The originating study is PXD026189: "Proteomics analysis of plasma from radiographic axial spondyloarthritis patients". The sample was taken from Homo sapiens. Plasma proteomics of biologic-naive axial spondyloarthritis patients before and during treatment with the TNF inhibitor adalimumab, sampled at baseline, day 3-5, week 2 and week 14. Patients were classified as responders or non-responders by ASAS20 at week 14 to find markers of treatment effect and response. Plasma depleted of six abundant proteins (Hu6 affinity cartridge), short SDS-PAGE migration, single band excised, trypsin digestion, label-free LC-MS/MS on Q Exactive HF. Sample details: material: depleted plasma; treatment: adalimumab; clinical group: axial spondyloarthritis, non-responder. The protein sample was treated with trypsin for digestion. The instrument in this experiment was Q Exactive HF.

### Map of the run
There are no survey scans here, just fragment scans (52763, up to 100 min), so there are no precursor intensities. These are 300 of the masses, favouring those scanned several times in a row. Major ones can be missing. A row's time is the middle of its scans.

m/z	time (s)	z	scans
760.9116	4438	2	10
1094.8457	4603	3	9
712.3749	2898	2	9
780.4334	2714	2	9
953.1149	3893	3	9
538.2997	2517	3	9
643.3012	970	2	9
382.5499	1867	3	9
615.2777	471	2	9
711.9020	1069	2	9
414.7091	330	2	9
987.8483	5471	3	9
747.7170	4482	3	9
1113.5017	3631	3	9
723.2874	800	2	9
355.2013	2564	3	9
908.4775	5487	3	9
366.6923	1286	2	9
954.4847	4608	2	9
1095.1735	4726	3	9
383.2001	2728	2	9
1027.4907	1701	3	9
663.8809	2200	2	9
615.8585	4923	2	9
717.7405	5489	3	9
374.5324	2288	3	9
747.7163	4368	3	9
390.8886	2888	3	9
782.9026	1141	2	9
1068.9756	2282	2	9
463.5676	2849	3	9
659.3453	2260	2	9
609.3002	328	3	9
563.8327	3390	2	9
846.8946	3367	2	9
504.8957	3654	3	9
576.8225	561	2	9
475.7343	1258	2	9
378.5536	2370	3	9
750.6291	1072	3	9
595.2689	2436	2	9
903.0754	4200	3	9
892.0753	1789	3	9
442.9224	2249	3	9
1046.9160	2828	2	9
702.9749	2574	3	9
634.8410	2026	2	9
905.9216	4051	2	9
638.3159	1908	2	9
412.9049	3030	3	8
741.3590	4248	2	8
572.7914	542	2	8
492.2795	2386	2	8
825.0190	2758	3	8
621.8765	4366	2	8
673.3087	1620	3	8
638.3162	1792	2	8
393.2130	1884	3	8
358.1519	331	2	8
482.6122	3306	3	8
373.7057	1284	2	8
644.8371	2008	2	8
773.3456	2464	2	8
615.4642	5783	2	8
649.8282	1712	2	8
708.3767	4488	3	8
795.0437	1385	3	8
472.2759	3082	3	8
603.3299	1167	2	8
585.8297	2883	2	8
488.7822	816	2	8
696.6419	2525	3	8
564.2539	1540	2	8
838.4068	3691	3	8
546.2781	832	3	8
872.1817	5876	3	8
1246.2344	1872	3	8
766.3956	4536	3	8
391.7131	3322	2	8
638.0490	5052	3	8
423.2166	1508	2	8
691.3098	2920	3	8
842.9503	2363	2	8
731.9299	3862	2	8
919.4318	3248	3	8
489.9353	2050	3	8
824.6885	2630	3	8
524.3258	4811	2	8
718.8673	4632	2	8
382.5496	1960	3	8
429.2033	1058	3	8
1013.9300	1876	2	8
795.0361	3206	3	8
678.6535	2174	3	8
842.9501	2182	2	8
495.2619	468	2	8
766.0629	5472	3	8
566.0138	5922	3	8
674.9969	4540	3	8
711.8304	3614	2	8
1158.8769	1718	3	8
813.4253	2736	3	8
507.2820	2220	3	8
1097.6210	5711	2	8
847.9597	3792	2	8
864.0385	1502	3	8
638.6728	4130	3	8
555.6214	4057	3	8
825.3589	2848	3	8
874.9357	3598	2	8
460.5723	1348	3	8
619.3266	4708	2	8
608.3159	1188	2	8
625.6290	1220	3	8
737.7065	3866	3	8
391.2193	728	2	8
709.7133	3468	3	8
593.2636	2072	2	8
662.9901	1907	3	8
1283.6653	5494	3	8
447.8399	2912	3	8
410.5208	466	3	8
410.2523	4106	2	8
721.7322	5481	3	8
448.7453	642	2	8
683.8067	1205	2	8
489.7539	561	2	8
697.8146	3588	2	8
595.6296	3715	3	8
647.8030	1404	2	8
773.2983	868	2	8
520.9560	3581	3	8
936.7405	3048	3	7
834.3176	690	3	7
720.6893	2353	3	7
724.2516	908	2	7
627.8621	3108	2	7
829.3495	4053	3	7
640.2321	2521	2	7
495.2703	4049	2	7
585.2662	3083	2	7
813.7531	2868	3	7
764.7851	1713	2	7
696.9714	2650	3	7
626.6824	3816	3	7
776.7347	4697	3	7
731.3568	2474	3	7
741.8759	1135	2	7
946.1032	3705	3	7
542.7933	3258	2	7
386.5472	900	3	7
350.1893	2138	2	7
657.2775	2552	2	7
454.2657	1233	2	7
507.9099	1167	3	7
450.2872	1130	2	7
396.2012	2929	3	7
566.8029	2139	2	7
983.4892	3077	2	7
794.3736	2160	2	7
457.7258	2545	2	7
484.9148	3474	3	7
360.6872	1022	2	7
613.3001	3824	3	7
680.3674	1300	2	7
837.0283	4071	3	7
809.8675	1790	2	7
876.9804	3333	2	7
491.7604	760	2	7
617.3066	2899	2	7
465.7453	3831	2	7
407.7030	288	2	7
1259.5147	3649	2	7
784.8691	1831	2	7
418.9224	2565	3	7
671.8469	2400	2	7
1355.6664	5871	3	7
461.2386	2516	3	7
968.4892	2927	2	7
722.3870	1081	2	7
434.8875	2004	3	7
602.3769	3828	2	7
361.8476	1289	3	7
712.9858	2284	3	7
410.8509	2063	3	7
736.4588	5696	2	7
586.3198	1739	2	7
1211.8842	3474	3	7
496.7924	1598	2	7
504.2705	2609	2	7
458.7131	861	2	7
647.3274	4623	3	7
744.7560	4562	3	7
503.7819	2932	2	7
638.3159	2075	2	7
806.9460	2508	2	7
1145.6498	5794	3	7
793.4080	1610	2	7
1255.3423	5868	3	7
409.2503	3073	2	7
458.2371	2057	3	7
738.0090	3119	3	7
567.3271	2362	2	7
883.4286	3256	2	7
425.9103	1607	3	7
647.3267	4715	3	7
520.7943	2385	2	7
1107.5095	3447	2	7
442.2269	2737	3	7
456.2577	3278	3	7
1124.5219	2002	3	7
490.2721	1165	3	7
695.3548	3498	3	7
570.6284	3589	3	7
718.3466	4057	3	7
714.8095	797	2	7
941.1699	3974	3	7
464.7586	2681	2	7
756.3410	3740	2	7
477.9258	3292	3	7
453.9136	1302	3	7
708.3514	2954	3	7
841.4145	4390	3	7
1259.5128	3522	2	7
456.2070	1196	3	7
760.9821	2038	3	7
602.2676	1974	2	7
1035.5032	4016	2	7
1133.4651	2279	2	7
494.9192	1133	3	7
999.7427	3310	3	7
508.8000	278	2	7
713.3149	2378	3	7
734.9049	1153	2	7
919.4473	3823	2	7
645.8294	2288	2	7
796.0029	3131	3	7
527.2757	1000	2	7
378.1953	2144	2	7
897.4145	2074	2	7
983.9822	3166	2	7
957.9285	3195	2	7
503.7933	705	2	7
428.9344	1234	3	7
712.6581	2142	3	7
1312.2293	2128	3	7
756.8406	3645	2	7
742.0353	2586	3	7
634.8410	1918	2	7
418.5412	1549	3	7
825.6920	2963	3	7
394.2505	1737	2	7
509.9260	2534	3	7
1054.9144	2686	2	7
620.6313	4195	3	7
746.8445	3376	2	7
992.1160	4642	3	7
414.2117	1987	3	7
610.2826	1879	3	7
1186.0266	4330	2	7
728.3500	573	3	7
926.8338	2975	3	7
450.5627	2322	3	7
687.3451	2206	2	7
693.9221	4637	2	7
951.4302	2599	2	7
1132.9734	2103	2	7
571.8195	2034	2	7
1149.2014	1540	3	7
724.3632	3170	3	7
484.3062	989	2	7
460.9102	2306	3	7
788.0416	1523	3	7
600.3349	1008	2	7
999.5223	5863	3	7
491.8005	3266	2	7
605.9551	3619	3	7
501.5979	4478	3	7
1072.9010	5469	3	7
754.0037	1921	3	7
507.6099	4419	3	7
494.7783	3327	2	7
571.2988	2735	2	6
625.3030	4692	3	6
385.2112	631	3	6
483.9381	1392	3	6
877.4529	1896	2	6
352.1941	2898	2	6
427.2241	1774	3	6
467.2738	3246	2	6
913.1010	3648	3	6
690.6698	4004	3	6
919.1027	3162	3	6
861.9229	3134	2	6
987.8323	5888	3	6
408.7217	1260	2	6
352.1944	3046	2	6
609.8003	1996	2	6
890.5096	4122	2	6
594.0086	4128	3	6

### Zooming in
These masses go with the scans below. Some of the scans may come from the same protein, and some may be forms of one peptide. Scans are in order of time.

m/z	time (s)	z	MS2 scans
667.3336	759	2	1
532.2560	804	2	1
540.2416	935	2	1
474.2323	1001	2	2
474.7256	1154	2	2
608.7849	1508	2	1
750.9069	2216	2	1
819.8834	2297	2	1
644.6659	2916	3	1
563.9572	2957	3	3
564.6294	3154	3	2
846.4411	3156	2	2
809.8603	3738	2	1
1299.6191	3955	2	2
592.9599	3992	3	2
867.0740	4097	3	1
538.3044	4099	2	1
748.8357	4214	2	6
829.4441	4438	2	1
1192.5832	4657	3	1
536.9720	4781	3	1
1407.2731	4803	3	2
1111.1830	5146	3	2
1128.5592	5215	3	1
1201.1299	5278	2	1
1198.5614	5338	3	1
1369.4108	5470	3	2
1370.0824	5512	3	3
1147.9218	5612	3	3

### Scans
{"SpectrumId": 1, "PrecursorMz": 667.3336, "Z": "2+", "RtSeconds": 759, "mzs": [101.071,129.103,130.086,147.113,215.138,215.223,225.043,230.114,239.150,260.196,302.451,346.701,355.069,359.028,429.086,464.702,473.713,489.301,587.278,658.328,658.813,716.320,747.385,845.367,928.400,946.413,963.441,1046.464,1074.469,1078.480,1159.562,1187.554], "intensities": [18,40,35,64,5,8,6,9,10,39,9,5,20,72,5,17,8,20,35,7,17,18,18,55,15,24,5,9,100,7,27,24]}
Top candidate: VRESDEETQIK
Match probability: 99%
Fragment ions:
101.071  imm(Q)
129.103  y1-H2O
130.086  y1-NH3
147.113  y1
230.114  TQ internal
239.150  b2-NH3
260.196  y2
464.702  b8-H2O²⁺
473.713  b8²⁺
489.301  y4
587.278  b5
658.328  parent-H2O²⁺
658.813  parent-NH3²⁺
716.320  b6
747.385  y6
845.367  b7
928.400  b8-H2O
946.413  b8
1074.469  b9
1078.480  y9
1159.562  a10
1187.554  b10

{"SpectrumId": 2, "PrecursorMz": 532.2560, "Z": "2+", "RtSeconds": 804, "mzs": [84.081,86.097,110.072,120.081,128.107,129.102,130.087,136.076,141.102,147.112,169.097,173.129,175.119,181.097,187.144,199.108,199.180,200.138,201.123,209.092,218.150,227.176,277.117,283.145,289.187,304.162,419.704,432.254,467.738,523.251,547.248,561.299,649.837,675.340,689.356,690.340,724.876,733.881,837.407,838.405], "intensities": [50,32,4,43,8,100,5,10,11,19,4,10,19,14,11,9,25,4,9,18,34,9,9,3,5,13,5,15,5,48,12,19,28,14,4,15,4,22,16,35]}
Top candidate: EPFEEKQ[+0.9840]R
Match probability: 99%
Fragment ions:
84.081  imm(K-NH3)
120.081  imm(F)
175.119  y1
199.108  a2
209.092  b2-H2O
304.162  y2
432.254  y3
467.738  y7²⁺
523.251  parent-H2O²⁺
561.299  y4
690.340  y5
837.407  y6

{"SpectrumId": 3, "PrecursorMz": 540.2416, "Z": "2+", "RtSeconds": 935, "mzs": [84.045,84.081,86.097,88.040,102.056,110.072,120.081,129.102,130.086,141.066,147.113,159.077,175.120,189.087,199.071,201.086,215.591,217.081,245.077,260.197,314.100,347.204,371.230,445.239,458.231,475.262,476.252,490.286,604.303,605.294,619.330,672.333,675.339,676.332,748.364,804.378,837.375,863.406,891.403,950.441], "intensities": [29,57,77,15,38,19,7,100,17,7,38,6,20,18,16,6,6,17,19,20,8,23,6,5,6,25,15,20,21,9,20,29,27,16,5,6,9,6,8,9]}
Top candidate: ESDEETQ[+0.9840]IK
Match probability: 95%
Fragment ions:
84.045  imm(E-H2O)
84.081  imm(K-NH3)
86.097  imm(L/I)
88.040  imm(D)
102.056  a1
129.102  y1-H2O
130.086  y1-NH3
147.113  y1
189.087  a2
199.071  b2-H2O
217.081  b2
260.197  y2
314.100  b3-H2O
371.230  y3-H2O
490.286  y4
619.330  y5
748.364  y6
863.406  y7
950.441  y8

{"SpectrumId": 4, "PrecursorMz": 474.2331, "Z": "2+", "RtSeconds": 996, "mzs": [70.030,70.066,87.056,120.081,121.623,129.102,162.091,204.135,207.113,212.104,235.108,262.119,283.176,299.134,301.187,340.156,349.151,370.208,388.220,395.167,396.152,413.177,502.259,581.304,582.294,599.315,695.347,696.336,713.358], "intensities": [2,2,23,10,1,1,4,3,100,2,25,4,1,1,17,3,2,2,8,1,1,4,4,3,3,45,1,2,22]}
Top candidate: SFNPNSPGK
Match probability: 99%
Fragment ions:
70.066  imm(P)
87.056  imm(N)
120.081  imm(F)
129.102  y1-H2O
204.135  y2
207.113  a2
212.104  NP internal
235.108  b2
262.119  FN internal
283.176  y3-H2O
299.134  PNS internal
301.187  y3
349.151  b3
370.208  y4-H2O
388.220  y4
413.177  NPNS internal
502.259  y5
581.304  y6-H2O
582.294  y6-NH3
599.315  y6
695.347  y7-H2O
696.336  y7-NH3
713.358  y7

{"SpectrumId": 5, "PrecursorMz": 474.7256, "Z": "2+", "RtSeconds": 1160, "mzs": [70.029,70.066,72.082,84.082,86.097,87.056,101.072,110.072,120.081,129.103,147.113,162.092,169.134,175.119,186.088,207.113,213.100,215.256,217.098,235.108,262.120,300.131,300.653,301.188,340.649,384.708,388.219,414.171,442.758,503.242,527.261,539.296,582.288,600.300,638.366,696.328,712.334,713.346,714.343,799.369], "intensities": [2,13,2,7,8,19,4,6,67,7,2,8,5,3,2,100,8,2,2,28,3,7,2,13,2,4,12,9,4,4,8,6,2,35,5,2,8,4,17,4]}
Against scan 4, this peptide measures about 0.99 Da heavier. The peaks in common include scan 4's b2, y3 and y4. Shifted by that mass: that scan's y5 to 503.242, y6 to 600.300, y7 to 714.343.
Top candidate: SFNPN[+0.9840]SPGK
Match probability: 99%
Fragment ions:
70.066  imm(P)
84.082  imm(K-NH3)
87.056  imm(N)
120.081  imm(F)
129.103  y1-H2O
147.113  y1
207.113  a2
217.098  b2-H2O
235.108  b2
262.120  FN internal
300.653  y6²⁺
301.188  y3
388.219  y4
503.242  y5
582.288  y6-H2O
600.300  y6
696.328  y7-H2O
714.343  y7

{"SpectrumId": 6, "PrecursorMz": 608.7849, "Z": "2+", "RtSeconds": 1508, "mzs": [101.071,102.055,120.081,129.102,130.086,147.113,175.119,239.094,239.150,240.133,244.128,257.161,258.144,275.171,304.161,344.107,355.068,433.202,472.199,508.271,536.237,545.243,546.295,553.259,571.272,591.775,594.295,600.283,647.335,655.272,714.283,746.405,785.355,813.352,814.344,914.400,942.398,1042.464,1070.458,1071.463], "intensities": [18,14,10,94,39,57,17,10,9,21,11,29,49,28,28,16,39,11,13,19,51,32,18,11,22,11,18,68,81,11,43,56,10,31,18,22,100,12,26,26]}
Top candidate: C[+39.9949]EGRVEVEQK
Match probability: 35%
Next best: something else (confidence 65%)
Fragment ions:
101.071  imm(Q)
102.055  imm(E)
129.102  y1-H2O
130.086  y1-NH3
147.113  y1
257.161  y2-H2O
258.144  y2-NH3
275.171  y2
714.283  b6
785.355  a7
813.352  b7
914.400  a8
942.398  b8
1042.464  a9
1070.458  b9
1071.463  b9 iso1

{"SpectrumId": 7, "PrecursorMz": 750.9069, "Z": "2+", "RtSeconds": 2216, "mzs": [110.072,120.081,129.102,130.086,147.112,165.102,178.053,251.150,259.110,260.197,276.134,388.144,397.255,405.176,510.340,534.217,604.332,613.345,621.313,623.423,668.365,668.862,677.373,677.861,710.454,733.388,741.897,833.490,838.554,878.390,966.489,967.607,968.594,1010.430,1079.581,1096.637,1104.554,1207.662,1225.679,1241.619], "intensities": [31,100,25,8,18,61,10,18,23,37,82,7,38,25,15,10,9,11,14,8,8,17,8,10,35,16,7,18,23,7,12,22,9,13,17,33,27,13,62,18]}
Top candidate: FQEEEKSLLHLK
Match probability: 99%
Fragment ions:
110.072  imm(H)
120.081  imm(F)
129.102  y1-H2O
130.086  y1-NH3
147.112  y1
251.150  LH internal
259.110  b2-NH3
260.197  y2
276.134  b2
397.255  y3
405.176  b3
510.340  y4
534.217  b4
604.332  y10-H2O²⁺
613.345  y10²⁺
621.313  b10²⁺
623.423  y5
668.365  y11-H2O²⁺
668.862  y11-NH3²⁺
677.373  y11²⁺
677.861  b11²⁺
710.454  y6
741.897  parent-H2O²⁺
838.554  y7
878.390  b7
1096.637  y9
1104.554  b9
1207.662  y10-H2O
1225.679  y10
1241.619  b10

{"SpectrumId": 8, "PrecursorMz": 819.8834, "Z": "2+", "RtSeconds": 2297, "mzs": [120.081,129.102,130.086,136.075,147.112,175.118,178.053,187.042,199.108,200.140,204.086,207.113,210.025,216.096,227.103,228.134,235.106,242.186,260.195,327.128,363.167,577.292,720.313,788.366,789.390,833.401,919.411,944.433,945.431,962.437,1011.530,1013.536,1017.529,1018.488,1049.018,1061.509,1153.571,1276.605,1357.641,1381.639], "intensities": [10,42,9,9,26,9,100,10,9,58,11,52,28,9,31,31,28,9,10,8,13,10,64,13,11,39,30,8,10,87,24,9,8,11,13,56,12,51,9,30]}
Top candidate: SFQSQVELSNDQEK
Match probability: 99%
Fragment ions:
120.081  imm(F)
129.102  y1-H2O
130.086  y1-NH3
147.112  y1
200.140  QV-CO internal
207.113  a2
216.096  QS internal
228.134  QV internal
235.106  b2
363.167  b3
720.313  y6
788.366  b7-H2O
833.401  y7
944.433  y8-H2O
945.431  y8-NH3
962.437  y8
1061.509  y9
1276.605  y11

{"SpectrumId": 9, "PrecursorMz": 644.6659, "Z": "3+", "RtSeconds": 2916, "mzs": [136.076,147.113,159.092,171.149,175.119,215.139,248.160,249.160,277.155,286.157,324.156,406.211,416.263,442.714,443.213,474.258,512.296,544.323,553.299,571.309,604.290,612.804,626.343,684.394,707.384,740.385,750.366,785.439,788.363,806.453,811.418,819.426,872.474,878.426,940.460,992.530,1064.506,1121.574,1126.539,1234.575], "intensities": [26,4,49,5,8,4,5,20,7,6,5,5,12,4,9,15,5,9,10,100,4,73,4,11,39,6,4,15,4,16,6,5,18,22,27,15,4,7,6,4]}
Top candidate: RNLQNNAEWVYQGAIR
Match probability: 99%
Fragment ions:
136.076  imm(Y)
159.092  imm(W)
175.119  y1
286.157  WV internal
406.211  b7²⁺
416.263  y4
512.296  b4
544.323  y5
626.343  b5
707.384  y6
740.385  b6
806.453  y7
811.418  b7
940.460  b8
992.530  y8
1121.574  y9
1126.539  b9

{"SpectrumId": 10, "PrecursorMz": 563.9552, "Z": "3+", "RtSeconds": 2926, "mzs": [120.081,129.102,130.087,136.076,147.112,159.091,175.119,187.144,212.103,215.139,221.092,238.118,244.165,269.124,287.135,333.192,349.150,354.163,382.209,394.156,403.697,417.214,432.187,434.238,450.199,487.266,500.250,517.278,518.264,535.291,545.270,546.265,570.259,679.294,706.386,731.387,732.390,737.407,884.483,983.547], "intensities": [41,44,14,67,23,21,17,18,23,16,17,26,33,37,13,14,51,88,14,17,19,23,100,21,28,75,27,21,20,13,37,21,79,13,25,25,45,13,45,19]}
Top candidate: M[+15.9949]LTPE[-18.0106]HVFIHPGWK
Match probability: 50%
Next best: M[+15.9949]LT[-18.0106]PEHVFIHPGWK (confidence 35%); something else (confidence 15%)
Localization is not certain.
Fragment ions for the first candidate:
120.081  imm(F)
129.102  y1-H2O
130.087  y1-NH3
147.112  y1
159.091  imm(W)
333.192  y2
354.163  b6²⁺
403.697  b7²⁺
487.266  y4
570.259  b5
737.407  y6
884.483  y7
983.547  y8

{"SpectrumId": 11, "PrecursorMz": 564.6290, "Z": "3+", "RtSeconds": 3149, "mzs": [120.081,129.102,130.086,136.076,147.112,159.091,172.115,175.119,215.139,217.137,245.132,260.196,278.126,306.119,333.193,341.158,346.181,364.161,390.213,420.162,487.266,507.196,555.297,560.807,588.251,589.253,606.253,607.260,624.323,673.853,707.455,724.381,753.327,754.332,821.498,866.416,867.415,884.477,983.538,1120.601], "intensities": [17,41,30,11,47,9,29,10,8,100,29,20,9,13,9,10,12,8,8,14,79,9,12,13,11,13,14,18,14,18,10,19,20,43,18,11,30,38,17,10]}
Top candidate: MLTPEHVFIHPGWK
Match probability: 99%
Fragment ions:
120.081  imm(F)
129.102  y1-H2O
130.086  y1-NH3
147.112  y1
159.091  imm(W)
215.139  LT internal
217.137  a2
245.132  b2
333.193  y2
341.158  PGW internal
346.181  b3
364.161  PEH internal
390.213  y3
487.266  y4
560.807  y9²⁺
624.323  y5
673.853  y11²⁺
724.381  y12²⁺
884.477  y7
983.538  y8
1120.601  y9

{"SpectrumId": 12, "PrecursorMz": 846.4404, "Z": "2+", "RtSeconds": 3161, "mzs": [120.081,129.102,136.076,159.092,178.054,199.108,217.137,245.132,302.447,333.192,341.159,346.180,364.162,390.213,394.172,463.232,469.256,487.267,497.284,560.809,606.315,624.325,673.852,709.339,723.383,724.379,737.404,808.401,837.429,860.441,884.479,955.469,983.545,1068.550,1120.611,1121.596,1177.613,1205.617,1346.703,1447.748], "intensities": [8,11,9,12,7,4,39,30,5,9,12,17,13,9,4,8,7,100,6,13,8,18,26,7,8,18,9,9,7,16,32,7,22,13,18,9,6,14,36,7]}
The same neutral mass as scan 11, in a different charge state and at about the same time. Recurring here: that scan's y4, y5, y7, y8, y9, y9²⁺, y11²⁺ and y12²⁺.
Top candidate: MLTPEHVFIHPGWK
Match probability: 99%
Fragment ions:
120.081  imm(F)
129.102  y1-H2O
159.092  imm(W)
199.108  TP internal
217.137  a2
245.132  b2
333.192  y2
341.159  PGW internal
346.180  b3
364.162  PEH internal
390.213  y3
463.232  PEHV internal
469.256  y4-H2O
487.267  y4
497.284  HVFI internal
560.809  y9²⁺
624.325  y5
673.852  y11²⁺
709.339  b6
723.383  PEHVFI internal
724.379  y12²⁺
737.404  y6
808.401  b7
837.429  parent-H2O²⁺
884.479  y7
955.469  b8
983.545  y8
1068.550  b9
1120.611  y9
1177.613  a10
1205.617  b10
1346.703  y11
1447.748  y12

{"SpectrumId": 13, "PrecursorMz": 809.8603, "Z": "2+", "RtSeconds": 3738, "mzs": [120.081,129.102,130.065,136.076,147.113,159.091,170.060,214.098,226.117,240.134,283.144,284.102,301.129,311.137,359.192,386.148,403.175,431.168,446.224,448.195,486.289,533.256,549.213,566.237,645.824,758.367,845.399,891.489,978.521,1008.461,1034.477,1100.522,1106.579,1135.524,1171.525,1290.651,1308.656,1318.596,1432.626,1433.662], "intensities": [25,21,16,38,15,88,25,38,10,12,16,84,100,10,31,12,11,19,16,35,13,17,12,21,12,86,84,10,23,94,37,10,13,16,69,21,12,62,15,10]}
Top candidate: WNFYYSPQSSPDK
Match probability: 99%
Fragment ions:
120.081  imm(F)
129.102  y1-H2O
136.076  imm(Y)
147.113  y1
159.091  imm(W)
226.117  PQ internal
283.144  FY-CO internal
284.102  b2-NH3
301.129  b2
311.137  FY internal
359.192  y3
431.168  b3-NH3
446.224  y4
448.195  b3
533.256  y5
758.367  y7
845.399  y8
1008.461  y9
1171.525  y10
1318.596  y11
1432.626  y12

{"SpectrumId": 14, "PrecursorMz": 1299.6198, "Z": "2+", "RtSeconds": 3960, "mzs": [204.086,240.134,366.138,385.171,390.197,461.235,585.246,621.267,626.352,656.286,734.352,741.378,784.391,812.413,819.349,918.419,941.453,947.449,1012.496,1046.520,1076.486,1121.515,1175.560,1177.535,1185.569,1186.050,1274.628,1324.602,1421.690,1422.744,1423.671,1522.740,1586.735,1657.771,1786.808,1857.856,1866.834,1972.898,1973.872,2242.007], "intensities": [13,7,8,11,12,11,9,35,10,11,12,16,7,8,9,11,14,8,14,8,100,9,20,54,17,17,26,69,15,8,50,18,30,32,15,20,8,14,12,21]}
Top candidate: VEKPTADAEAYVFTPNMIC[+57.0215]AGGEK
Match probability: 99%
Fragment ions:
385.171  PTAD internal
390.197  y4
461.235  y5
621.267  y6
626.352  b6
734.352  y7
741.378  b7
812.413  b8
941.453  b9
1012.496  b10
1076.486  y10
1121.515  y21²⁺
1175.560  b11
1177.535  y11
1185.569  y22²⁺
1274.628  b12
1324.602  y12
1421.690  b13
1423.671  y13
1522.740  b14
1586.735  y14
1657.771  y15
1786.808  y16
1857.856  y17
1972.898  y18
2242.007  y21

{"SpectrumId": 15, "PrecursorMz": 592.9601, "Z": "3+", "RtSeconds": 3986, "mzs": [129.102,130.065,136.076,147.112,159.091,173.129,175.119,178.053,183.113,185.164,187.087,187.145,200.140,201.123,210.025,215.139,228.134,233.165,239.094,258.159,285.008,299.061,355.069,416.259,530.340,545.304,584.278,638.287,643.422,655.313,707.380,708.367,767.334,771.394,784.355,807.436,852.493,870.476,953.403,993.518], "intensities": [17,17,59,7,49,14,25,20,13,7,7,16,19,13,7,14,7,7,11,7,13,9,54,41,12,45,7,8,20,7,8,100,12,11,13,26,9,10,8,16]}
Top candidate: NLQNNAEWVYQ[+0.9840]GAIR
Match probability: 99%
Fragment ions:
136.076  imm(Y)
159.091  imm(W)
175.119  y1
200.140  a2
228.134  b2
416.259  y4
545.304  y5
584.278  b5
638.287  b6-NH3
655.313  b6
708.367  y6
767.334  b7-NH3
784.355  b7
807.436  y7
953.403  b8-NH3
993.518  y8

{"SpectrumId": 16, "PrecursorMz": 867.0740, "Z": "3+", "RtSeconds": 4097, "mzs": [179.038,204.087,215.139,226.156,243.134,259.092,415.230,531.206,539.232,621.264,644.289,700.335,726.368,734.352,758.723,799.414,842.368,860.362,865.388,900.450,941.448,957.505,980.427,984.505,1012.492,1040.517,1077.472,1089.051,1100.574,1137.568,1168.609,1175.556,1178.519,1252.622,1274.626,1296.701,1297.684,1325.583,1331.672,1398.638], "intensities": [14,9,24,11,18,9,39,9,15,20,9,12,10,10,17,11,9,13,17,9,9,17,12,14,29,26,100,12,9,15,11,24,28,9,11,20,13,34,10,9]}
Relative to scan 14, the neutral mass is about 0.98 Da heavier. The peaks in common include that scan's b9, b10, b11, b12, y6 and y7. Shifted by that mass: scan 14's y10 to 1077.472, y11 to 1178.519, y12 to 1325.583.
Top candidate: VEKPTADAEAYVFTPN[+0.9840]MIC[+57.0215]AGGEK
Match probability: 90%
Fragment ions:
226.156  KP internal
539.232  y10²⁺
621.264  y6
734.352  y7
865.388  y8
941.448  b9
980.427  y9
1012.492  b10
1077.472  y10
1175.556  b11
1178.519  y11
1274.626  b12
1325.583  y12

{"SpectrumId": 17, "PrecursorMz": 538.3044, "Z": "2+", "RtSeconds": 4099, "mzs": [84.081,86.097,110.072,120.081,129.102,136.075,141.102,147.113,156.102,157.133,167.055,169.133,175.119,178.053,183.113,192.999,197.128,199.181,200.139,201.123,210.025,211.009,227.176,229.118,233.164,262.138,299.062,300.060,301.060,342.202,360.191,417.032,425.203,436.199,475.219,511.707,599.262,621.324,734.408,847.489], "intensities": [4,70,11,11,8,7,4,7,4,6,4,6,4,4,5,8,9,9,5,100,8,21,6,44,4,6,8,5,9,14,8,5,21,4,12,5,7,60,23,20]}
Top candidate: N[+0.9840]IILPVYDK
Match probability: 98%
Fragment ions:
84.081  imm(K-NH3)
86.097  imm(L/I)
129.102  y1-H2O
136.075  imm(Y)
147.113  y1
169.133  PV-CO internal
197.128  PV internal
199.181  II-CO internal
201.123  a2
227.176  II internal
229.118  b2
262.138  y2
342.202  b3
360.191  PVY internal
425.203  y3
475.219  PVYD internal
621.324  y5
734.408  y6
847.489  y7

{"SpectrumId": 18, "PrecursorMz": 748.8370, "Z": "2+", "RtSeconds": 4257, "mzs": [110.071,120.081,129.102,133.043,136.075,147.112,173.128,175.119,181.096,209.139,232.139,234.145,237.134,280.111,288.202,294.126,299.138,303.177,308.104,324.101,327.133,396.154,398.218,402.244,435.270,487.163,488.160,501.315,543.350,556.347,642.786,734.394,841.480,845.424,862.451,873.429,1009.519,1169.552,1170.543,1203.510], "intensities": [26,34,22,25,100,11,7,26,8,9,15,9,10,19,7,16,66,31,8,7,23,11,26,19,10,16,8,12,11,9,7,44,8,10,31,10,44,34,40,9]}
Top candidate: unknown

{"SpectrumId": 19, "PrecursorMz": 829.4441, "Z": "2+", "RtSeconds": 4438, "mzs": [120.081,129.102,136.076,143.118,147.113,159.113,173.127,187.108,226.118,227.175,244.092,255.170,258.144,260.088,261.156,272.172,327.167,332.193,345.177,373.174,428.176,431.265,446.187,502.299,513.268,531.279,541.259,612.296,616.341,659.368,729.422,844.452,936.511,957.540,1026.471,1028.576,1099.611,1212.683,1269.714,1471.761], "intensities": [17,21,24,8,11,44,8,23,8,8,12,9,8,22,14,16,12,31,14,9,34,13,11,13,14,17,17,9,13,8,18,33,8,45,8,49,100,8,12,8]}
Top candidate: SVSDGIAALDLNAVANK
Match probability: 99%
Fragment ions:
129.102  y1-H2O
147.113  y1
159.113  a2
187.108  b2
260.088  SDG internal
261.156  y2
332.193  y3
373.174  SDGI internal
428.176  b5-H2O
431.265  y4
446.187  b5
502.299  y5
541.259  b6-H2O
612.296  b7-H2O
616.341  y6
729.422  y7
844.452  y8
957.540  y9
1028.576  y10
1099.611  y11
1212.683  y12
1269.714  y13
1471.761  y15

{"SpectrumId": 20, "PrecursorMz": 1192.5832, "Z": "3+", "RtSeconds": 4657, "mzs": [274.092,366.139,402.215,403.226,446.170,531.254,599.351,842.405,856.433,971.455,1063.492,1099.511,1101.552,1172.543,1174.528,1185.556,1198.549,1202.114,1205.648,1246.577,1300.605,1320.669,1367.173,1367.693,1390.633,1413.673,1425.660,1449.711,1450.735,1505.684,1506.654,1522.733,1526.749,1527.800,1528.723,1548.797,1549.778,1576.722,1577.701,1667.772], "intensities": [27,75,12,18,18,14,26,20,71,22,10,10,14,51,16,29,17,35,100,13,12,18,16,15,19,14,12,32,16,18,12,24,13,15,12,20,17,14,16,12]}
Top candidate: LKC[+57.0215]Q[+0.9840]PVDC[+57.0215]GIPESIENGKVEDPESTLFGSVIR at M+1
Match probability: 90%
Fragment ions:
402.215  b3
446.170  DC[+57.0215]GI internal
531.254  b4
842.405  b7
1172.543  b10
1185.556  b21²⁺
1202.114  y22²⁺
1205.648  y11
1320.669  y12
1367.173  y25²⁺
1449.711  y13
1522.733  b27²⁺
1548.797  y14

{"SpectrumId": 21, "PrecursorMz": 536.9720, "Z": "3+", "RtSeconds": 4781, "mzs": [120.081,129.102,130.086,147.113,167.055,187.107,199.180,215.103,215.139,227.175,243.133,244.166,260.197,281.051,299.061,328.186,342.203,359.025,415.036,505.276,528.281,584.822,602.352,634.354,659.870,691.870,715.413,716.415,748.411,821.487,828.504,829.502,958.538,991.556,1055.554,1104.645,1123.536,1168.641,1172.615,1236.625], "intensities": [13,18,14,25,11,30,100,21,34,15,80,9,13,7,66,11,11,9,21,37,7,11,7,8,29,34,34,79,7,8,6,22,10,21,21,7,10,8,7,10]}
Top candidate: LIDVISM[+15.9949]YRELLK
Match probability: 99%
Fragment ions:
129.102  y1-H2O
130.086  y1-NH3
147.113  y1
199.180  a2
227.175  b2
260.197  y2
328.186  IDV internal
342.203  b3
528.281  y8²⁺
584.822  y9²⁺
634.354  y10²⁺
659.870  y11-CH4SO²⁺
691.870  y11²⁺
716.415  y12-CH4SO²⁺
748.411  y12²⁺
821.487  y6
991.556  y8-CH4SO
1055.554  y8
1104.645  y9-CH4SO
1168.641  y9
1236.625  b10

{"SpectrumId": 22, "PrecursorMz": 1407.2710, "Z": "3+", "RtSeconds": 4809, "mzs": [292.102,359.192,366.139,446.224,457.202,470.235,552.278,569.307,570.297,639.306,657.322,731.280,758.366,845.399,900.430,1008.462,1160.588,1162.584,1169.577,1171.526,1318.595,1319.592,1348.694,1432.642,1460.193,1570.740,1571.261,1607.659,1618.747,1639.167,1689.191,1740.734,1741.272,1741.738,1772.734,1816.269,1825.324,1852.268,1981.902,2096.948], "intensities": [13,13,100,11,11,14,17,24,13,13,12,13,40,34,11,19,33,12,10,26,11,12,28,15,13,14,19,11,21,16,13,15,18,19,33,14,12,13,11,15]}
Top candidate: GISTSAASPAVGTVGM[+15.9949]DMDEDDDFSKWNFYYSPQSSPDK at M+1
Match probability: 80%
Next best: something else (confidence 20%)
Fragment ions:
359.192  b4
446.224  b5
657.322  b8-H2O
758.366  y7
845.399  y8
1008.462  y9
1171.526  y10
1318.595  y11
1319.592  y11 iso1
1432.642  y12
1639.167  y28²⁺
1740.734  y31-CH4SO²⁺
1772.734  y31²⁺
1816.269  y32²⁺

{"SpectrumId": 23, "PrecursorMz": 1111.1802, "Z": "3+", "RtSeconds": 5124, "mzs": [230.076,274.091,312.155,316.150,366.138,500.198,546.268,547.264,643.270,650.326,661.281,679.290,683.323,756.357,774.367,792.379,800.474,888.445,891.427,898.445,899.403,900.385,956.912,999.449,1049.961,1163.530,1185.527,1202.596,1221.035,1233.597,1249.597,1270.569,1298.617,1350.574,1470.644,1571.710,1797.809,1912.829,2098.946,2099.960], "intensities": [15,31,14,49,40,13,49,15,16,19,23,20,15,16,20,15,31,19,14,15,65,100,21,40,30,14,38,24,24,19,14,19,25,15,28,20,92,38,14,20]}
Top candidate: SLDFN[+0.9840]TLVDNISVDPETGDLWVGC[+57.0215]HPNGMK
Match probability: 95%
Fragment ions:
230.076  DN internal
312.155  VDP internal
316.150  b3
500.198  PETGD internal
546.268  y5
661.281  b6-H2O
679.290  b6
683.323  y6
774.367  b7-H2O
792.379  b7
899.403  y16²⁺
900.385  y8
956.912  y17²⁺
999.449  y9
1049.961  y19²⁺
1163.530  y21²⁺
1185.527  y10
1221.035  y22²⁺
1233.597  b11
1270.569  y23²⁺
1298.617  y11
1470.644  y13
1571.710  y14
1797.809  y16
1912.829  y17
2098.946  y19
2099.960  y19 iso1

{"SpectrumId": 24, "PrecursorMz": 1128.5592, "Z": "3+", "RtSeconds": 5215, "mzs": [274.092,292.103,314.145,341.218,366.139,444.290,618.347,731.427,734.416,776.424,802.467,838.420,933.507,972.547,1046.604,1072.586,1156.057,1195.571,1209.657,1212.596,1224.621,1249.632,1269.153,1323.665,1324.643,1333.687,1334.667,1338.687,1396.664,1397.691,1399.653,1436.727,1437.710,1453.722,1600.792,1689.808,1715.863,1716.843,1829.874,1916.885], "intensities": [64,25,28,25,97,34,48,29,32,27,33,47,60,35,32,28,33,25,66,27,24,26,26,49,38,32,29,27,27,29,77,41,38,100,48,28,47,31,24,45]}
Top candidate: AQNLYQELLTQEGQASFQ[+0.9840]GLKDN[+0.9840]VFDGLVR
Match probability: 15%
Next best: AQNLYQELLTQEGQ[+0.9840]ASFQGLKDN[+0.9840]VFDGLVR (confidence 15%); AQNLYQELLTQ[+0.9840]EGQASFQGLKDN[+0.9840]VFDGLVR (confidence 15%); something else (confidence 55%)
Localization is not certain.
Fragment ions for the first candidate:
314.145  b3
444.290  y4
1156.057  y21²⁺
1212.596  y22²⁺
1269.153  y23²⁺
1324.643  y24-H2O²⁺
1333.687  y12
1397.691  y25²⁺

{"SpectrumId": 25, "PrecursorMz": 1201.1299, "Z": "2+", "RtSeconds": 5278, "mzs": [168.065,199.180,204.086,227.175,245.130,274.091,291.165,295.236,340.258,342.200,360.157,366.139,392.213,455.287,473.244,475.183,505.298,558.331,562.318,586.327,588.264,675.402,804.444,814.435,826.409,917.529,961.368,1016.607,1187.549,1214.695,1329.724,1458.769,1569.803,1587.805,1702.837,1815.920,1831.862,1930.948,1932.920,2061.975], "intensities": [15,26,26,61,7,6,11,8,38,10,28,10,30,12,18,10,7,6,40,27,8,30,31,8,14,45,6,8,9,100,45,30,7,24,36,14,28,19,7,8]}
Top candidate: ILLMDLN[+0.9840]EEDPTVLELGITGSK
Match probability: 99%
Fragment ions:
199.180  a2
227.175  b2
245.130  LM internal
291.165  y3
340.258  b3
342.200  VLE internal
360.157  LMD internal
392.213  y4
455.287  VLEL internal
473.244  LLMD internal
475.183  MDLN[+0.9840] internal
505.298  y5
558.331  a5
562.318  y6
586.327  b5
675.402  y7
804.444  y8
814.435  b7
917.529  y9
1187.549  b10
1214.695  y12
1329.724  y13
1458.769  y14
1569.803  y15-H2O
1587.805  y15
1702.837  y16
1815.920  y17
1930.948  y18
2061.975  y19

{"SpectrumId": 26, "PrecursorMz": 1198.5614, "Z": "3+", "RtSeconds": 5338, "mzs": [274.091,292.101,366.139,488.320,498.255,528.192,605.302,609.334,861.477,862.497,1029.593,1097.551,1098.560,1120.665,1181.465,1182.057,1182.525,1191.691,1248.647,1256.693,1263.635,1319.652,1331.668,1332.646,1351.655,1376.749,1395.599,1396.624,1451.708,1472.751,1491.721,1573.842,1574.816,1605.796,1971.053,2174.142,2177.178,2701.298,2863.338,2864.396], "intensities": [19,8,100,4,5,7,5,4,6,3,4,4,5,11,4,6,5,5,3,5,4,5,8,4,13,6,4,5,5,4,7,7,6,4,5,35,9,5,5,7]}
Top candidate: no confident match

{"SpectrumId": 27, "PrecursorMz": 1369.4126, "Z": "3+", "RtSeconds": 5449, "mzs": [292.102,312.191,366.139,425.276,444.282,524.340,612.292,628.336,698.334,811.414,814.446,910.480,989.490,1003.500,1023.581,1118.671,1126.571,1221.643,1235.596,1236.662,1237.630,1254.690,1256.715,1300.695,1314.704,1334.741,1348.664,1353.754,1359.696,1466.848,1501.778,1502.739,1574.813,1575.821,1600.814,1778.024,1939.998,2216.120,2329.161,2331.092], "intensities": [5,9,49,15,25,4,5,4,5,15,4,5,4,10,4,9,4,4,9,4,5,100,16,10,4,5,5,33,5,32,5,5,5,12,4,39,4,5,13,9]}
Top candidate: SVSDGIAALDLNAVAN[+0.9840]KIADFELPTIIVPEQTIEIPSIK
Match probability: 25%
Next best: SVSDGIAALDLN[+0.9840]AVANKIADFELPTIIVPEQTIEIPSIK (confidence 25%); something else (confidence 50%)
Localization is not certain.
Fragment ions for the first candidate:
312.191  LPT internal
425.276  LPTI internal
444.282  y4
612.292  b7-H2O
698.334  PEQTIE internal
814.446  b9
1236.662  y11-H2O
1254.690  y11
1353.754  y12
1466.848  y13
1778.024  y16
1939.998  b20
2216.120  b22
2329.161  b23

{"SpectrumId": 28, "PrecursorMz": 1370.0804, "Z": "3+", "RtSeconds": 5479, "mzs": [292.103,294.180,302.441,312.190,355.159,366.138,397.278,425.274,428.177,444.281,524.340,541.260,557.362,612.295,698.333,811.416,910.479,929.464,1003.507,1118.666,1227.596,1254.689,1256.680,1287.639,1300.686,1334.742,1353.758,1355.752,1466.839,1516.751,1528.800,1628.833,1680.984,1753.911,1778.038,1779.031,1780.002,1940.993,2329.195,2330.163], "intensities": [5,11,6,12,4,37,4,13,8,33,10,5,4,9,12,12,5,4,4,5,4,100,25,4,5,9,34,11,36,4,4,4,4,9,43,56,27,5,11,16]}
Top candidate: SVSDGIAALDLNAVAN[+0.9840]KIADFELPTIIVPEQTIEIPSIK at M+2
Match probability: 30%
Next best: SVSDGIAALDLN[+0.9840]AVANKIADFELPTIIVPEQTIEIPSIK at M+2 (confidence 30%); something else (confidence 40%)
Fragment ions for the first candidate:
294.180  LPT-H2O internal
312.190  LPT internal
355.159  PEQ internal
425.274  LPTI internal
428.177  b5-H2O
444.281  y4
524.340  PTIIV internal
541.260  b6-H2O
557.362  y5
612.295  b7-H2O
698.333  PEQTIE internal
929.464  b10
1254.689  y11
1353.758  y12
1466.839  y13
1680.984  y15
1753.911  b18
1778.038  y16
1779.031  y16 iso1
2329.195  b23

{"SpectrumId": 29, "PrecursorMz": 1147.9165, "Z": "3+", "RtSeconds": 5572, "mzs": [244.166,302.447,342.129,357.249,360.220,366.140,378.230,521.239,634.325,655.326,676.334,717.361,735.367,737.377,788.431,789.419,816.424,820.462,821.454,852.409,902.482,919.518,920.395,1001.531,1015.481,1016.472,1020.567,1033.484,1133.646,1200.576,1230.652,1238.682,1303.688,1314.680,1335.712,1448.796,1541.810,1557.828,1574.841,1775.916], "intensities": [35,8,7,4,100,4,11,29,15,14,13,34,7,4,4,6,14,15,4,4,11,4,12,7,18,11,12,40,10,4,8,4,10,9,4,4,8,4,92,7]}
Top candidate: YSQPEDSLIPFFEITVPESQLTVSQFTLPK at M+1
Match probability: 70%
Next best: something else (confidence 30%)
Fragment ions:
244.166  y2
342.129  PED internal
357.249  y3
521.239  PFFE internal
634.325  PFFEI internal
655.326  PEDSLI internal
735.367  PFFEIT internal
820.462  y7
902.482  y8-NH3
919.518  y8
920.395  b8
1015.481  b9-H2O
1016.472  b9-NH3
1020.567  y9
1033.484  b9
1133.646  y10
1557.828  y14-NH3
1574.841  y14

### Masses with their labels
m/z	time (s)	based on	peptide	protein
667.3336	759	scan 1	VRESDEETQIK	APOB
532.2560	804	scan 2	EPFEEKQ[+0.9840]R	C1S
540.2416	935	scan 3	ESDEETQ[+0.9840]IK	APOB
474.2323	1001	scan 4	SFNPNSPGK	PON1
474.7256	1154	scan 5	SFNPN[+0.9840]SPGK	PON1
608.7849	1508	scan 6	C[+39.9949]EGRVEVEQK (only a guess)	CD5L, if the peptide is right
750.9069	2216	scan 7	FQEEEKSLLHLK	PON1
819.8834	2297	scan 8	SFQSQVELSNDQEK	APOB
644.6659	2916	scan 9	RNLQNNAEWVYQGAIR	APOB
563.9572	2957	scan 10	M[+15.9949]LTPE[-18.0106]HVFIHPGWK (site uncertain)	C1S
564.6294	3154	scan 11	MLTPEHVFIHPGWK	C1S
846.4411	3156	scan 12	MLTPEHVFIHPGWK	C1S
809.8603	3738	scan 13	WNFYYSPQSSPDK	APOB
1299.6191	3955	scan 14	VEKPTADAEAYVFTPNMIC[+57.0215]AGGEK	C1S
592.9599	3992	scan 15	NLQNNAEWVYQ[+0.9840]GAIR	APOB
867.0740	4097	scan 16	VEKPTADAEAYVFTPN[+0.9840]MIC[+57.0215]AGGEK	C1S
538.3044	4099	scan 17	N[+0.9840]IILPVYDK	APOB
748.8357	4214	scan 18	unknown	-
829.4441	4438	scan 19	SVSDGIAALDLNAVANK	APOB
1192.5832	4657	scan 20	LKC[+57.0215]Q[+0.9840]PVDC[+57.0215]GIPESIENGKVEDPESTLFGSVIR at M+1	C1S
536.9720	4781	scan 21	LIDVISM[+15.9949]YRELLK	APOB
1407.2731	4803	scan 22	GISTSAASPAVGTVGM[+15.9949]DMDEDDDFSKWNFYYSPQSSPDK at M+1 (uncertain)	APOB, if the peptide is right
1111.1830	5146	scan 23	SLDFN[+0.9840]TLVDNISVDPETGDLWVGC[+57.0215]HPNGMK	PON1
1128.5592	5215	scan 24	AQNLYQELLTQEGQASFQ[+0.9840]GLKDN[+0.9840]VFDGLVR (only a guess)	APOB, if the peptide is right
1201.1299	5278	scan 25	ILLMDLN[+0.9840]EEDPTVLELGITGSK	PON1
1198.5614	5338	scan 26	unknown	-
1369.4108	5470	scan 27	SVSDGIAALDLNAVAN[+0.9840]KIADFELPTIIVPEQTIEIPSIK (only a guess)	APOB, if the peptide is right
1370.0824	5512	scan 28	SVSDGIAALDLNAVAN[+0.9840]KIADFELPTIIVPEQTIEIPSIK at M+2 (only a guess)	APOB, if the peptide is right
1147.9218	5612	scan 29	YSQPEDSLIPFFEITVPESQLTVSQFTLPK at M+1 (uncertain)	APOB, if the peptide is right

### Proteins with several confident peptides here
- Scans 1, 3, 8, 9, 13, 15, 17, 19 and 21: 9 peptides of Apolipoprotein B-100 (APOB, P04114). These scans cover residues 3643-3656, 3674-3682, 3830-3846, 4022-4034, 4045-4055, 4106-4121 and 4262-4274 of its 4563 residues. Scans 22, 24, 27, 28 and 29 may belong here too.
- Scans 2, 10, 11, 12, 14, 16 and 20: 4 peptides of Complement C1s subcomponent (C1S, P09871). These scans cover residues 352-383, 430-437, 502-515 and 600-623 of its 688 residues.
- Scans 4, 5, 7, 23 and 25: 4 peptides of Serum paraoxonase/arylesterase 1 (PON1, P27169). These scans cover residues 76-106, 146-157 and 261-290 of its 355 residues.